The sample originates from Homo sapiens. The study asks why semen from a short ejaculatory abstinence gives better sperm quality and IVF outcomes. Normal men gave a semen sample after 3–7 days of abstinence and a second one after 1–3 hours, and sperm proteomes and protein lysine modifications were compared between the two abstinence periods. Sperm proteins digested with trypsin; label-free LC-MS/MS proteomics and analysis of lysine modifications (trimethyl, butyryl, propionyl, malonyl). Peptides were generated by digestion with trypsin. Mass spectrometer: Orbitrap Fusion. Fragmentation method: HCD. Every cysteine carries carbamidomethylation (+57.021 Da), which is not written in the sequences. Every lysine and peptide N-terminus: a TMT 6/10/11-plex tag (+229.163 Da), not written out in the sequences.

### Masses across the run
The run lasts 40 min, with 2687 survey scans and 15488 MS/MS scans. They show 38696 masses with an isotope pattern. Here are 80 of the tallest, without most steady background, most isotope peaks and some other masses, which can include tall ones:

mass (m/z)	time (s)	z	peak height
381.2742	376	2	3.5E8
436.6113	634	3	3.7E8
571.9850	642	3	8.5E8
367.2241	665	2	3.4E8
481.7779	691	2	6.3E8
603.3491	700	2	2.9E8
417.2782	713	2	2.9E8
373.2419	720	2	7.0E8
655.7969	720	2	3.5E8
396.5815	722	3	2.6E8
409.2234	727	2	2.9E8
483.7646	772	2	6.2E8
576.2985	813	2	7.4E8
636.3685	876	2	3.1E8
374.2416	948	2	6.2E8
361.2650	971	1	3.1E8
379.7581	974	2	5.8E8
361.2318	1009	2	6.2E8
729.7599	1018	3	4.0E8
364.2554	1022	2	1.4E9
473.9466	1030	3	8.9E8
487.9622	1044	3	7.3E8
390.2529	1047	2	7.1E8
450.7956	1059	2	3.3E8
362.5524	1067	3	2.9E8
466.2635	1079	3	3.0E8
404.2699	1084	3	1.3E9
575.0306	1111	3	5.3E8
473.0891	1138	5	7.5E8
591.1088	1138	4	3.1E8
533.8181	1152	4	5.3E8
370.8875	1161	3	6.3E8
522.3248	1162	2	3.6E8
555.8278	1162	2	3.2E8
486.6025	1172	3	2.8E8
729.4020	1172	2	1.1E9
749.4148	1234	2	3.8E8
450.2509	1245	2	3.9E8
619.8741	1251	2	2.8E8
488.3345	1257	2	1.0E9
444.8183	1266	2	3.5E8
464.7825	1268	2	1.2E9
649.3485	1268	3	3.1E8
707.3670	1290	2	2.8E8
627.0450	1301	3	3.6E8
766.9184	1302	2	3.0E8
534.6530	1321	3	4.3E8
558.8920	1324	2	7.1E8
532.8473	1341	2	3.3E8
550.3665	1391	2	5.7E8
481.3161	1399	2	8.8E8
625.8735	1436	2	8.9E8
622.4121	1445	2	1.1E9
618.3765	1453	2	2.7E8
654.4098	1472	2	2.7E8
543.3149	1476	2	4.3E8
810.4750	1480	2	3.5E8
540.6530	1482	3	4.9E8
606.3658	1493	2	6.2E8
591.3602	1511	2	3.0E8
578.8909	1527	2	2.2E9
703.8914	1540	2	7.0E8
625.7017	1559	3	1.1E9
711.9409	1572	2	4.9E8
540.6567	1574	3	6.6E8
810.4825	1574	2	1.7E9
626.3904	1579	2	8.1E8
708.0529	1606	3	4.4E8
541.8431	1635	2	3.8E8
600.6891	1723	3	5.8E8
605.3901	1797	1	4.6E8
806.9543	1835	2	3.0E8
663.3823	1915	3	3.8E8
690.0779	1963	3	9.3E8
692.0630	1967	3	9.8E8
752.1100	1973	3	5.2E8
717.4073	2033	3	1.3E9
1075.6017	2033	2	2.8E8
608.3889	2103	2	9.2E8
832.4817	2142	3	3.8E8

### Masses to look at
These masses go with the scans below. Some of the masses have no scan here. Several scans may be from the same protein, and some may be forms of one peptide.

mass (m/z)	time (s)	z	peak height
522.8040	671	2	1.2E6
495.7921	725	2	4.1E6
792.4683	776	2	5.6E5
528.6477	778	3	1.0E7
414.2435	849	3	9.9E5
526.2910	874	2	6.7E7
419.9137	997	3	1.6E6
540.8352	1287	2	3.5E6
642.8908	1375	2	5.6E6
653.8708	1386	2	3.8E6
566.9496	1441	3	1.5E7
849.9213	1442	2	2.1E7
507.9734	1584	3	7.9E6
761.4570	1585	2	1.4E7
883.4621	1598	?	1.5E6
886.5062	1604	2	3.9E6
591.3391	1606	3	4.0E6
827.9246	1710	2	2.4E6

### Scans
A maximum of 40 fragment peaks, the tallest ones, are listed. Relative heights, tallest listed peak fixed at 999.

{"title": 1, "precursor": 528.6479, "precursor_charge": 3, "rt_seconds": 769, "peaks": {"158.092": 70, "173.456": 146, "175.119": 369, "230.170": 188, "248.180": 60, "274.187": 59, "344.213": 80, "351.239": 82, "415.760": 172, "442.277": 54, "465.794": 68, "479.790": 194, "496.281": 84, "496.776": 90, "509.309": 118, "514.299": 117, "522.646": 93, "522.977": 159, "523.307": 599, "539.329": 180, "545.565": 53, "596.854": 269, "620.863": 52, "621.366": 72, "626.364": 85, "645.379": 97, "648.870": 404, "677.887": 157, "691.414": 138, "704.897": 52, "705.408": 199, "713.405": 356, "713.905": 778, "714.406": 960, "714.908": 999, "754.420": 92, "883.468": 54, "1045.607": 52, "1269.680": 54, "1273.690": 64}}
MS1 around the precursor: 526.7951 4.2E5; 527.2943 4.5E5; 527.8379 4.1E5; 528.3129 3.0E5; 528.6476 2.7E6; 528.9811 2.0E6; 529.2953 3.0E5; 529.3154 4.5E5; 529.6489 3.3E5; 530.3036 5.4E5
Ranking:
- NKEQSPPGLR 0.99
Source protein: Protein FAM209B (FAM209B, Q5JX69) (or a close relative)
Identified fragments: 523.307 b_5^2+; 648.870 b_8^2+; 175.119 y_1; 705.408 b_9^2+; 479.790 b_4^2+; 230.170 cleaved tag; 539.329 y_5; 415.760 b_3^2+; 522.977 prec-17^3+; 514.299 b_5-18^2+; 522.646 prec-18^3+; 754.420 y_7; 626.364 y_6; 351.239 b_2^2+; 344.213 b_1; 621.366 y_9^2+ isotope; 158.092 y_1-17; 442.277 y_4; 883.468 y_8; 620.863 y_9^2+; 1045.607 b_5

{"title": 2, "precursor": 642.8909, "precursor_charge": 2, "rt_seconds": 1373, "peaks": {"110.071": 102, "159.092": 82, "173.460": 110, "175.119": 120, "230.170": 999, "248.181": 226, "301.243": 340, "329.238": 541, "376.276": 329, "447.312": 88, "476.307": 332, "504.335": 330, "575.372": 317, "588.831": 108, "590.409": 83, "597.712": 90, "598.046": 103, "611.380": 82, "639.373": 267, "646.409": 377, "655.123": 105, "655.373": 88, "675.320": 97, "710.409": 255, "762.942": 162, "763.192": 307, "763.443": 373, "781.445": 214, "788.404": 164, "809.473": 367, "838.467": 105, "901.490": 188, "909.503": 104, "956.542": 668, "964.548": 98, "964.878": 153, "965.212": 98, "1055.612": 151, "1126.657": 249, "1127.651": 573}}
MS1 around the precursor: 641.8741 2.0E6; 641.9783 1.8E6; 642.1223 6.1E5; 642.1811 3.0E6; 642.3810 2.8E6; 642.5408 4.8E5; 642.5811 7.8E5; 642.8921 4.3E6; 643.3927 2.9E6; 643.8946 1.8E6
Ranking:
- VFYAAGAK 0.99
Source protein: Dehydrogenase/reductase SDR family member 7B (DHRS7B, Q6IAN0)
Identified fragments: 230.170 cleaved tag; 956.542 y_7; 329.238 b_1; 646.409 y_5; 809.473 y_6; 301.243 a_1; 476.307 b_2; 504.335 y_3; 376.276 y_1; 575.372 y_4; 639.373 b_3; 710.409 b_4; 781.445 b_5; 838.467 b_6; 909.503 b_7; 447.312 y_2; 611.380 a_3

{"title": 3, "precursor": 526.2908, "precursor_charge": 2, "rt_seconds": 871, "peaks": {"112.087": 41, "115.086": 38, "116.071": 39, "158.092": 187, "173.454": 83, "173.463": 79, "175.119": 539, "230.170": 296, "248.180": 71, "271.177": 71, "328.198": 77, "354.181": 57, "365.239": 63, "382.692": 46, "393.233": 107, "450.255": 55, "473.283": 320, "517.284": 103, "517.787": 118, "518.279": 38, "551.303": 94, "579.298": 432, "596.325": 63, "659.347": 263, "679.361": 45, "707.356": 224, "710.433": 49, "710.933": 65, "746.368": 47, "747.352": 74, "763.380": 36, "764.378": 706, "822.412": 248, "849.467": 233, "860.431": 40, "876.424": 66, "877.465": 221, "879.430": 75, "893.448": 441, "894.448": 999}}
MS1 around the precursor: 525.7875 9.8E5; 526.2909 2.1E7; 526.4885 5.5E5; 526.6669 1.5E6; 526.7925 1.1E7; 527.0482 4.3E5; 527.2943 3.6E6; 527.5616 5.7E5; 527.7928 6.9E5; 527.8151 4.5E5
Ranking:
- YGEQGLR 0.99
Source protein: DnaJ homolog subfamily A member 2 (DNAJA2, O60884)
Identified fragments: 764.378 b_5; 175.119 y_1; 579.298 b_3; 473.283 y_4; 230.170 cleaved tag; 659.347 y_6; 849.467 a_6; 707.356 b_4; 877.465 b_6; 158.092 y_1-17; 517.787 prec-18^2+ isotope; 393.233 b_1; 517.284 prec-18^2+; 551.303 a_3; 328.198 y_3-17; 747.352 b_5-17; 271.177 y_2-17; 365.239 a_1; 450.255 b_2; 746.368 b_5-18; 679.361 a_4; 112.087 imm. R-17; 860.431 b_6-17

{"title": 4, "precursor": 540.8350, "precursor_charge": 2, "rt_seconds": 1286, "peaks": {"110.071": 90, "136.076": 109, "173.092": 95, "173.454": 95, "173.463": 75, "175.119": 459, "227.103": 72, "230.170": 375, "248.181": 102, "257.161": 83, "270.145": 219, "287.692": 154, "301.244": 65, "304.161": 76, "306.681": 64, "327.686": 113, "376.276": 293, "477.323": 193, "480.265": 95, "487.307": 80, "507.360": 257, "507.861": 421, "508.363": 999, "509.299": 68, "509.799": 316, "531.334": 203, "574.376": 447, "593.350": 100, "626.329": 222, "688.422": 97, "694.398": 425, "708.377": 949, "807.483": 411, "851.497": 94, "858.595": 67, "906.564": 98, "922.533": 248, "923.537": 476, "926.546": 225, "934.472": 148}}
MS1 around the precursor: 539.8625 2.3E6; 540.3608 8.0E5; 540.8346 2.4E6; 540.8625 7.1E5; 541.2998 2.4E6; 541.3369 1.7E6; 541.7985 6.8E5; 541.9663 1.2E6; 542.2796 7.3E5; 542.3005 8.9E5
Ranking:
- STIYLVR 0.98
Source protein: T-cell immunomodulatory protein (ITFG1, Q8TB96)
Identified fragments: 175.119 y_1; 694.398 b_4; 807.483 b_5; 230.170 cleaved tag; 531.334 b_3; 136.076 imm. Y; 257.161 y_2-17

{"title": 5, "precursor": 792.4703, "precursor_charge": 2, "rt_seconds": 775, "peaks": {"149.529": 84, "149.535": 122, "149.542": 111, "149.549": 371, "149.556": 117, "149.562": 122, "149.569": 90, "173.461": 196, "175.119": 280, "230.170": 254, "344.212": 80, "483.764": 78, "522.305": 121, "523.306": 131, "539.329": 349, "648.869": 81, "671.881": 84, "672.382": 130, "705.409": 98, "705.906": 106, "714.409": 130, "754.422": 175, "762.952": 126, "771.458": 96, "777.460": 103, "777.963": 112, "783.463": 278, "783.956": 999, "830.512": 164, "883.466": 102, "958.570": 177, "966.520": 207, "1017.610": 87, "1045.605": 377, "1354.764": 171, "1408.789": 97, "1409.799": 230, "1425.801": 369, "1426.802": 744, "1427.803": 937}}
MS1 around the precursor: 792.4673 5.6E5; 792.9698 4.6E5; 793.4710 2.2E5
The same neutral mass as scan 1, in a different charge state and at about the same time. Recurring here: scan 1's b_5, b_5^2+, b_8^2+, b_9^2+, y_1, y_5, y_7 and y_8.
Ranking:
- NKEQSPPGLR 0.99
Source protein: Protein FAM209B (FAM209B, Q5JX69) (or a close relative)
Identified fragments: 783.956 prec-17^2+; 1045.605 b_5; 539.329 y_5; 175.119 y_1; 783.463 prec-18^2+; 230.170 cleaved tag; 1409.799 b_9; 958.570 b_4; 754.422 y_7; 830.512 b_3; 523.306 b_5^2+; 522.305 y_5-17; 705.906 b_9^2+ isotope; 883.466 y_8; 705.409 b_9^2+; 1017.610 a_5; 648.869 b_8^2+; 344.212 b_1

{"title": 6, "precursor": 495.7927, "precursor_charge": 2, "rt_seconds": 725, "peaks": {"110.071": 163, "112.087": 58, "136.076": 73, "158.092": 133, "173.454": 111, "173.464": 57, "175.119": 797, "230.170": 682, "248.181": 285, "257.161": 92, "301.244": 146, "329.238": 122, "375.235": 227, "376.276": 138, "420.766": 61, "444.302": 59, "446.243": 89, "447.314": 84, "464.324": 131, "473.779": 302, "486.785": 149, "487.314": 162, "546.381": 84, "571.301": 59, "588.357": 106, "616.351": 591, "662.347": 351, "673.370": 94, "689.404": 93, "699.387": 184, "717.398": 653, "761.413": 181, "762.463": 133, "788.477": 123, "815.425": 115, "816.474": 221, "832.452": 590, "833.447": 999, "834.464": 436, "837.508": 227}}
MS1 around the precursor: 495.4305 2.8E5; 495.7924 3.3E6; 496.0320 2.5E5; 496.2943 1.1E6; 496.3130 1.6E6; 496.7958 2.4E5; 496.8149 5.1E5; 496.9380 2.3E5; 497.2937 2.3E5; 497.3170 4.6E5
Ranking:
- VGTETVR 0.99
Source protein: Phosphoribosylformylglycinamidine synthase (PFAS, O15067)
Identified fragments: 175.119 y_1; 230.170 cleaved tag; 717.398 b_5; 616.351 b_4; 662.347 y_6; 375.235 y_3; 816.474 b_6; 699.387 b_5-18; 486.785 prec-18^2+; 301.244 a_1; 158.092 y_1-17; 788.477 a_6; 329.238 b_1; 588.357 a_4; 689.404 a_5; 257.161 y_2-17; 112.087 imm. R-17

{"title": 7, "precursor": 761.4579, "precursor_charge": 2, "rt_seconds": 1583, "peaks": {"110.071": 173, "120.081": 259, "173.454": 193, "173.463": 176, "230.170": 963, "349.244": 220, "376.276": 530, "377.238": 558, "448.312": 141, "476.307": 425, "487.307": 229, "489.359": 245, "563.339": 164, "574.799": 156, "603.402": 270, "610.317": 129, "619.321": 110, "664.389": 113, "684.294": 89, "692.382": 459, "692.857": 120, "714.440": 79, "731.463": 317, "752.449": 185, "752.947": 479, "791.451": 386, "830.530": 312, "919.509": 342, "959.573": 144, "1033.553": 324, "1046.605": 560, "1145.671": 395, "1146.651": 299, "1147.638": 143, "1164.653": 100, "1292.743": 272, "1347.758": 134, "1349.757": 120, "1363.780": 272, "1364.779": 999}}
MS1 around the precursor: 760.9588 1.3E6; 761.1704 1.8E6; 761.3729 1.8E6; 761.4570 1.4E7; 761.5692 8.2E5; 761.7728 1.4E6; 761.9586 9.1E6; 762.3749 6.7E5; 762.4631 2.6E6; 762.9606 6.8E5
Ranking:
- FVSEVQNLK 0.99
Source protein: Protein FAM209B (FAM209B, Q5JX69)
Identified fragments: 230.170 cleaved tag; 1046.605 y_7; 377.238 b_1; 376.276 y_1; 752.947 prec-17^2+; 692.382 b_4; 476.307 b_2; 1145.671 y_8; 791.451 b_5; 919.509 b_6; 1033.553 b_7; 731.463 y_4; 830.530 y_5; 603.402 y_3; 120.081 imm. F; 489.359 y_2; 349.244 a_1; 752.449 prec-18^2+; 563.339 b_3; 959.573 y_6; 448.312 a_2; 664.389 a_4; 714.440 y_4-17

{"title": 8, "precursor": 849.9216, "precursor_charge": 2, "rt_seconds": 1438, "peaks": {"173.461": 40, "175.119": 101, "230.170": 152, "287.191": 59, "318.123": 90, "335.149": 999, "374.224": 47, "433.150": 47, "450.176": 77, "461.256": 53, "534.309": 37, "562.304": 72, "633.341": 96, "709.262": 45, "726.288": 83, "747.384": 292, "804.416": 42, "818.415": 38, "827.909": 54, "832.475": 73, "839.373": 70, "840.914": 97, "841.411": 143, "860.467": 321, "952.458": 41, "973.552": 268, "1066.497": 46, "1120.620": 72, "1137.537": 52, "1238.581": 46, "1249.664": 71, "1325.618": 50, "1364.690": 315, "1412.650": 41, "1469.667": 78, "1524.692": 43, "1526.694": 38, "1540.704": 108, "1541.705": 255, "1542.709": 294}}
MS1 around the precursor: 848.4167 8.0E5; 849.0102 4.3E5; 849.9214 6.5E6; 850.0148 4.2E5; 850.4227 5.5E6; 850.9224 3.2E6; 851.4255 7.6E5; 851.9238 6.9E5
Ranking:
- GSSTANLIFEDCR 0.99
Source protein: Short-chain specific acyl-CoA dehydrogenase, mitochondrial (ACADS, P16219)
Identified fragments: 335.149 y_2; 860.467 b_7; 1364.690 b_11; 747.384 b_6; 973.552 b_8; 230.170 cleaved tag; 841.411 prec-17^2+; 175.119 y_1; 840.914 prec-18^2+; 633.341 b_5; 318.123 y_2-17; 726.288 y_5; 450.176 y_3; 832.475 a_7; 562.304 b_4; 1120.620 b_9; 1249.664 b_10; 839.373 y_6; 287.191 b_1; 461.256 b_3; 1137.537 y_9; 1325.618 y_11; 374.224 b_2; 433.150 y_3-17; 1066.497 y_8; 1238.581 y_10; 709.262 y_5-17; 1412.650 y_12; 952.458 y_7; 534.309 a_4

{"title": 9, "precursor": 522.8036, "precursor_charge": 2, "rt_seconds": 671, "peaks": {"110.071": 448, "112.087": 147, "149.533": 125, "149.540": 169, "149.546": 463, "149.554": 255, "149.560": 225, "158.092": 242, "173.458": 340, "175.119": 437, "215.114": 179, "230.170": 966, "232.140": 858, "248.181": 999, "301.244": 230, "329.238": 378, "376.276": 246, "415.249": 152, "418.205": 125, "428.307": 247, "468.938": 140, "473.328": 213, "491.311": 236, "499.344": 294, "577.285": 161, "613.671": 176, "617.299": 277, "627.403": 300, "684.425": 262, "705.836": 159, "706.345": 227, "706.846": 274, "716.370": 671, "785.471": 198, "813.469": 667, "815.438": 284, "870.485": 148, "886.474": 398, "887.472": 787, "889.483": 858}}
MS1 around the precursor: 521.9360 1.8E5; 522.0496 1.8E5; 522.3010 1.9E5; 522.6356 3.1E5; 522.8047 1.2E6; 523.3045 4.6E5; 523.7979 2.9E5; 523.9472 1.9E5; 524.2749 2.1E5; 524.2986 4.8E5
Ranking:
- VVAQGEGR 0.99
Source protein: B9 domain-containing protein 1 (B9D1, Q9UPM9)
Identified fragments: 230.170 cleaved tag; 232.140 y_2; 716.370 y_7; 813.469 b_6; 175.119 y_1; 329.238 b_1; 627.403 b_4; 499.344 b_3; 617.299 y_6; 684.425 b_5; 428.307 b_2; 158.092 y_1-17; 301.244 a_1; 785.471 a_6; 215.114 y_2-17; 870.485 b_7; 112.087 imm. R-17; 418.205 y_4

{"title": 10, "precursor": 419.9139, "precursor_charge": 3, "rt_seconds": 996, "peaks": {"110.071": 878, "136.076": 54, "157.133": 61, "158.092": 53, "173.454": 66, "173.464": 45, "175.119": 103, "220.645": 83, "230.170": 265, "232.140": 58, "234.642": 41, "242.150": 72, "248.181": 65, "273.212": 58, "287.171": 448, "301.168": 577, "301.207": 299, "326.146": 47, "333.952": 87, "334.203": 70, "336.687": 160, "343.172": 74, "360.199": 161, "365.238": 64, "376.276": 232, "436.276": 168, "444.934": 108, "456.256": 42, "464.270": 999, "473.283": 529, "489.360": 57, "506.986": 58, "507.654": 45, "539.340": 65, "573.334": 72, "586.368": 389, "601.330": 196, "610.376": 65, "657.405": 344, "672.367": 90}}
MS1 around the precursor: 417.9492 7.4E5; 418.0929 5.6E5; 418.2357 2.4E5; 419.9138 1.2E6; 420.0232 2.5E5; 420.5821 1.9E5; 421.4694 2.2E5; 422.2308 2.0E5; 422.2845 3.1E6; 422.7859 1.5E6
Ranking:
- AYHAILQGR 0.99
Source protein: Focadhesin (FOCAD, Q5VW36)
Identified fragments: 464.270 b_2; 110.071 imm. H; 301.168 b_3^2+; 473.283 y_4; 586.368 y_5; 657.405 y_6; 301.207 b_1; 230.170 cleaved tag; 601.330 b_3; 436.276 a_2; 360.199 y_3; 336.687 b_4^2+; 175.119 y_1; 672.367 b_4; 343.172 y_3-17; 573.334 a_3; 242.150 LQ internal; 232.140 y_2; 273.212 a_1; 136.076 imm. Y; 158.092 y_1-17; 456.256 y_4-17

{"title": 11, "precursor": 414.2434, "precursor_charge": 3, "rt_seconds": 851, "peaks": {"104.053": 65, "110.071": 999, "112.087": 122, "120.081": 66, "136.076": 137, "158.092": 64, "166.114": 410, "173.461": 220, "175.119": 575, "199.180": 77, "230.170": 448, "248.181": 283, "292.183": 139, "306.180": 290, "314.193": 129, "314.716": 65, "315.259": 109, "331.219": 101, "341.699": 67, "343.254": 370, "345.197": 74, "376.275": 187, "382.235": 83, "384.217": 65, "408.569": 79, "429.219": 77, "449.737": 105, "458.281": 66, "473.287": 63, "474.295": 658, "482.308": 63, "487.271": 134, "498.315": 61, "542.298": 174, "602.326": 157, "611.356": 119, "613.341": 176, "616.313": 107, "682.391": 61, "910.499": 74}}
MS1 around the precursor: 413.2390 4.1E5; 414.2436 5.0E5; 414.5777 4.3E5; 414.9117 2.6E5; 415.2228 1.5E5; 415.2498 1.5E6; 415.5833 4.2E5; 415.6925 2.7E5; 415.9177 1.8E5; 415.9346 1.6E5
Ranking:
- HPFDALRR 0.80
Source protein: Voltage-dependent P/Q-type calcium channel subunit alpha-1A (CACNA1A, O00555), if the peptide is right
Identified fragments: 110.071 imm. H; 175.119 y_1; 230.170 cleaved tag; 166.114 y_2^2+; 306.180 b_3^2+; 613.341 y_5-17; 314.193 y_2-17; 112.087 imm. R-17; 611.356 b_3; 331.219 y_2; 408.569 prec-17^3+; 910.499 b_6; 120.081 imm. F; 158.092 y_1-17; 498.315 y_4-17

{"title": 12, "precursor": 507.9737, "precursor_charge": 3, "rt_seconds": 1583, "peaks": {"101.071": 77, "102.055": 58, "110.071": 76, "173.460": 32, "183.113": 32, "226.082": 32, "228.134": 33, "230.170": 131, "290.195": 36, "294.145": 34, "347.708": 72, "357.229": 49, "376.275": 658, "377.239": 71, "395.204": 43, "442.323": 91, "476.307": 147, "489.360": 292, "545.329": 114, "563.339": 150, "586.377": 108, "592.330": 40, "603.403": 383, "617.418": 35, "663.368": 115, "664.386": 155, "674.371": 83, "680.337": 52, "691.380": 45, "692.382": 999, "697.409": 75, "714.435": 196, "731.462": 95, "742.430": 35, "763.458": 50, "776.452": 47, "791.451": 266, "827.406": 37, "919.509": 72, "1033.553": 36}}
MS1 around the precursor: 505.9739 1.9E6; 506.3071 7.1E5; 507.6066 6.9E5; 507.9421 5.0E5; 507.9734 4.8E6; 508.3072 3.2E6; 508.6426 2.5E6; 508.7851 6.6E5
The same neutral mass as scan 7, in a different charge state and at about the same time. Recurring here: that scan's b_4, b_5, b_6, b_7, y_1, y_2, y_3 and y_4.
Ranking:
- FVSEVQNLK 0.99
Source protein: Protein FAM209B (FAM209B, Q5JX69)
Identified fragments: 692.382 b_4; 376.275 y_1; 603.403 y_3; 489.360 y_2; 791.451 b_5; 714.435 y_4-17; 664.386 a_4; 563.339 b_3; 476.307 b_2; 230.170 cleaved tag; 545.329 b_3-18; 586.377 y_3-17; 731.462 y_4; 674.371 b_4-18; 101.071 imm. Q; 919.509 b_6; 377.239 b_1; 102.055 imm. E; 763.458 a_5; 1033.553 b_7; 228.134 VQ internal

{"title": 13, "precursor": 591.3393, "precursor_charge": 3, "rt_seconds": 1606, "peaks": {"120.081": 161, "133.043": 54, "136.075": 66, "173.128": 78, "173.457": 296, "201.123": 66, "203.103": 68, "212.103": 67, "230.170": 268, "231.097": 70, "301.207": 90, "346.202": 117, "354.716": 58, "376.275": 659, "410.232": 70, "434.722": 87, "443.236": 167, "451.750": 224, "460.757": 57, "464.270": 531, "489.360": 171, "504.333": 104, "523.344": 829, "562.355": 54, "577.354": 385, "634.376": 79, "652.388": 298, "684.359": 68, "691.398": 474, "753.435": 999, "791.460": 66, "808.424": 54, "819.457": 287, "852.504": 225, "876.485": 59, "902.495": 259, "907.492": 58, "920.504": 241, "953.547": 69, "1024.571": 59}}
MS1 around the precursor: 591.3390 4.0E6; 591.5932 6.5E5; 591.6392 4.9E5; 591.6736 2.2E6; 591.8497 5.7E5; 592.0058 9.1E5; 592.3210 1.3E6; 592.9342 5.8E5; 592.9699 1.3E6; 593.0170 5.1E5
Ranking:
- AYLNQTVTEFK 0.99
Source protein: Ubiquitin carboxyl-terminal hydrolase 47 (USP47, Q96K76)
Identified fragments: 753.435 y_4; 523.344 y_2; 376.275 y_1; 464.270 b_2; 691.398 b_4; 577.354 b_3; 652.388 y_3; 819.457 b_5; 230.170 cleaved tag; 902.495 b_6-18; 920.504 b_6; 852.504 y_5; 120.081 imm. F; 301.207 b_1; 634.376 y_3-18; 173.128 TV-28 internal; 231.097 TE internal; 953.547 y_6; 203.103 TE-28 internal; 201.123 TV internal; 136.075 imm. Y; 791.460 a_5

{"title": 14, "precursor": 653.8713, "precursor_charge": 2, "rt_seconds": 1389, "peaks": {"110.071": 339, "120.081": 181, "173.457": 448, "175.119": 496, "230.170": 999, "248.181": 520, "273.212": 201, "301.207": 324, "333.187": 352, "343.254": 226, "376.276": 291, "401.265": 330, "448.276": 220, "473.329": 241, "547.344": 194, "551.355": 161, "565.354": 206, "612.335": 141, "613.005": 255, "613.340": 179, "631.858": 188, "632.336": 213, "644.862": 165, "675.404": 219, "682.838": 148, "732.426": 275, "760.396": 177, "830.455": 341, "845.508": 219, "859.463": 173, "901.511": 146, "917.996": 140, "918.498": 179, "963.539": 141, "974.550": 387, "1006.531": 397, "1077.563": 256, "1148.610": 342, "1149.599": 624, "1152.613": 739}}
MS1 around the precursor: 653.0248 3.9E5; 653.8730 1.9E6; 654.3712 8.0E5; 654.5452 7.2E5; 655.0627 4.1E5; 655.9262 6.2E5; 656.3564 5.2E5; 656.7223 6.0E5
Ranking:
- AFVQGLETGR 0.99
Source protein: Glypican-2 (GPC2, Q8N158)
Identified fragments: 230.170 cleaved tag; 175.119 y_1; 1006.531 y_9; 974.550 b_7; 333.187 y_3; 301.207 b_1; 732.426 b_5; 448.276 b_2; 675.404 b_4; 845.508 b_6; 632.336 y_6; 273.212 a_1; 547.344 b_3; 120.081 imm. F; 760.396 y_7; 859.463 y_8; 644.862 prec-18^2+

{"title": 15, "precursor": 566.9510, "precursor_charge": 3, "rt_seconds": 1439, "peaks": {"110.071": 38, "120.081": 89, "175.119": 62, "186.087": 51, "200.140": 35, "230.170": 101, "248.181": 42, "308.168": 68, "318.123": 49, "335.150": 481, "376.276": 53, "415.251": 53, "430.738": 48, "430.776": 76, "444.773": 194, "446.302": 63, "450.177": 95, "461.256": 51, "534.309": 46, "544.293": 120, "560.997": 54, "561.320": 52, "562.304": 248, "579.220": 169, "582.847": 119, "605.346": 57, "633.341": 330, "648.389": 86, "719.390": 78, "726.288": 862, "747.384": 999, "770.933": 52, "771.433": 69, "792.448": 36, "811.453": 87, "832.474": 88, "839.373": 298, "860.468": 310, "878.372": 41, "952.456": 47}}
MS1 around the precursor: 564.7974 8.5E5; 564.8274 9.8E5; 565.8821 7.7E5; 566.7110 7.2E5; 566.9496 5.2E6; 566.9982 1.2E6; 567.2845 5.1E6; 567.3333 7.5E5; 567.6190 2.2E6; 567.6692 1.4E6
The same neutral mass as scan 8, in a different charge state and at about the same time. Shared peaks include that scan's b_6, b_7, y_1, y_2, y_3, y_5, y_6 and y_7.
Ranking:
- GSSTANLIFEDCR 0.99
Source protein: Short-chain specific acyl-CoA dehydrogenase, mitochondrial (ACADS, P16219)
Identified fragments: 747.384 b_6; 726.288 y_5; 335.150 y_2; 633.341 b_5; 860.468 b_7; 839.373 y_6; 562.304 b_4; 579.220 y_4; 544.293 b_4-18; 230.170 cleaved tag; 450.177 y_3; 120.081 imm. F; 832.474 a_7; 719.390 a_6; 175.119 y_1; 605.346 a_5; 186.087 AN internal; 461.256 b_3; 318.123 y_2-17; 952.456 y_7; 534.309 a_4

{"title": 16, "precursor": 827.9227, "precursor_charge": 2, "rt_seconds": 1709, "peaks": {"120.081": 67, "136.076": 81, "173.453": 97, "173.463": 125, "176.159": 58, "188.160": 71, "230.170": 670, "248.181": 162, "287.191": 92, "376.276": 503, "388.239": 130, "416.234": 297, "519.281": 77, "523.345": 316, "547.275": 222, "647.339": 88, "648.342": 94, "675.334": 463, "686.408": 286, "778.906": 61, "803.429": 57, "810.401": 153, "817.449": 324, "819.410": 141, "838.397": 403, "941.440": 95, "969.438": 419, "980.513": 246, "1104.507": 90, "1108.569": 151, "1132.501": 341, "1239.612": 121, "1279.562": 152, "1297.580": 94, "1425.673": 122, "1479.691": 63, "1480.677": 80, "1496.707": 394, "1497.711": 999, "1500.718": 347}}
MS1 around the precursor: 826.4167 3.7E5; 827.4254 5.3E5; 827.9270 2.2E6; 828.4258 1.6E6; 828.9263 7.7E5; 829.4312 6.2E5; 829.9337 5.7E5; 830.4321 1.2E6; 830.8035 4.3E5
Ranking:
- GEMQYMYFK 0.99
Source protein: Ubiquitin carboxyl-terminal hydrolase 47 (USP47, Q96K76)
Identified fragments: 230.170 cleaved tag; 376.276 y_1; 675.334 b_4; 969.438 b_6; 838.397 b_5; 1132.501 b_7; 817.449 y_4; 523.345 y_2; 416.234 b_2; 686.408 y_3; 980.513 y_5; 547.275 b_3; 810.401 a_5; 1279.562 b_8; 1108.569 y_6; 819.410 prec-17^2+; 388.239 a_2; 1239.612 y_7; 941.440 a_6; 287.191 b_1; 1104.507 a_7; 647.339 a_4; 136.076 imm. Y; 519.281 a_3; 120.081 imm. F

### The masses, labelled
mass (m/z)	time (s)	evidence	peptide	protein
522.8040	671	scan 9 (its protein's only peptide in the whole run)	VVAQGEGR	B9D1 (rests on one peptide)
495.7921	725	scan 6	VGTETVR	PFAS
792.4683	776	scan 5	NKEQSPPGLR	FAM209B (or a close relative)
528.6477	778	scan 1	NKEQSPPGLR	FAM209B (or a close relative)
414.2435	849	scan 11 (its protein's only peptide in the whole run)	HPFDALRR (uncertain)	CACNA1A, if the peptide is right (rests on one peptide)
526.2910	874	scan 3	YGEQGLR	DNAJA2
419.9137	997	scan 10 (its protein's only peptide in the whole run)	AYHAILQGR	FOCAD (rests on one peptide)
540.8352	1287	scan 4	STIYLVR	ITFG1
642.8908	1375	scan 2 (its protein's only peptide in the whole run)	VFYAAGAK	DHRS7B (rests on one peptide)
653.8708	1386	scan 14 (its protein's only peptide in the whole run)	AFVQGLETGR	GPC2 (rests on one peptide)
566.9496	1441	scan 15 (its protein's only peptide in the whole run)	GSSTANLIFEDCR	ACADS (rests on one peptide)
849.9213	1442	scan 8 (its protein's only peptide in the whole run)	GSSTANLIFEDCR	ACADS (rests on one peptide)
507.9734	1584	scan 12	FVSEVQNLK	FAM209B
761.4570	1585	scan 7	FVSEVQNLK	FAM209B
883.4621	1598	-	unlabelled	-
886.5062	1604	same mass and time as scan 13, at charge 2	AYLNQTVTEFK	USP47
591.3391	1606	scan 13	AYLNQTVTEFK	USP47
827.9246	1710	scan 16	GEMQYMYFK	USP47

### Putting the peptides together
- Scans 1, 5, 7 and 12: 2 peptides of Protein FAM209B (FAM209B, Q5JX69). These scans cover residues 82-91 and 126-134 of its 171 residues. 1 of the peptides could also come from a close relative.
- Scans 13 and 16: 2 peptides of Ubiquitin carboxyl-terminal hydrolase 47 (USP47, Q96K76). These scans cover residues 736-746 and 1027-1035 of its 1375 residues.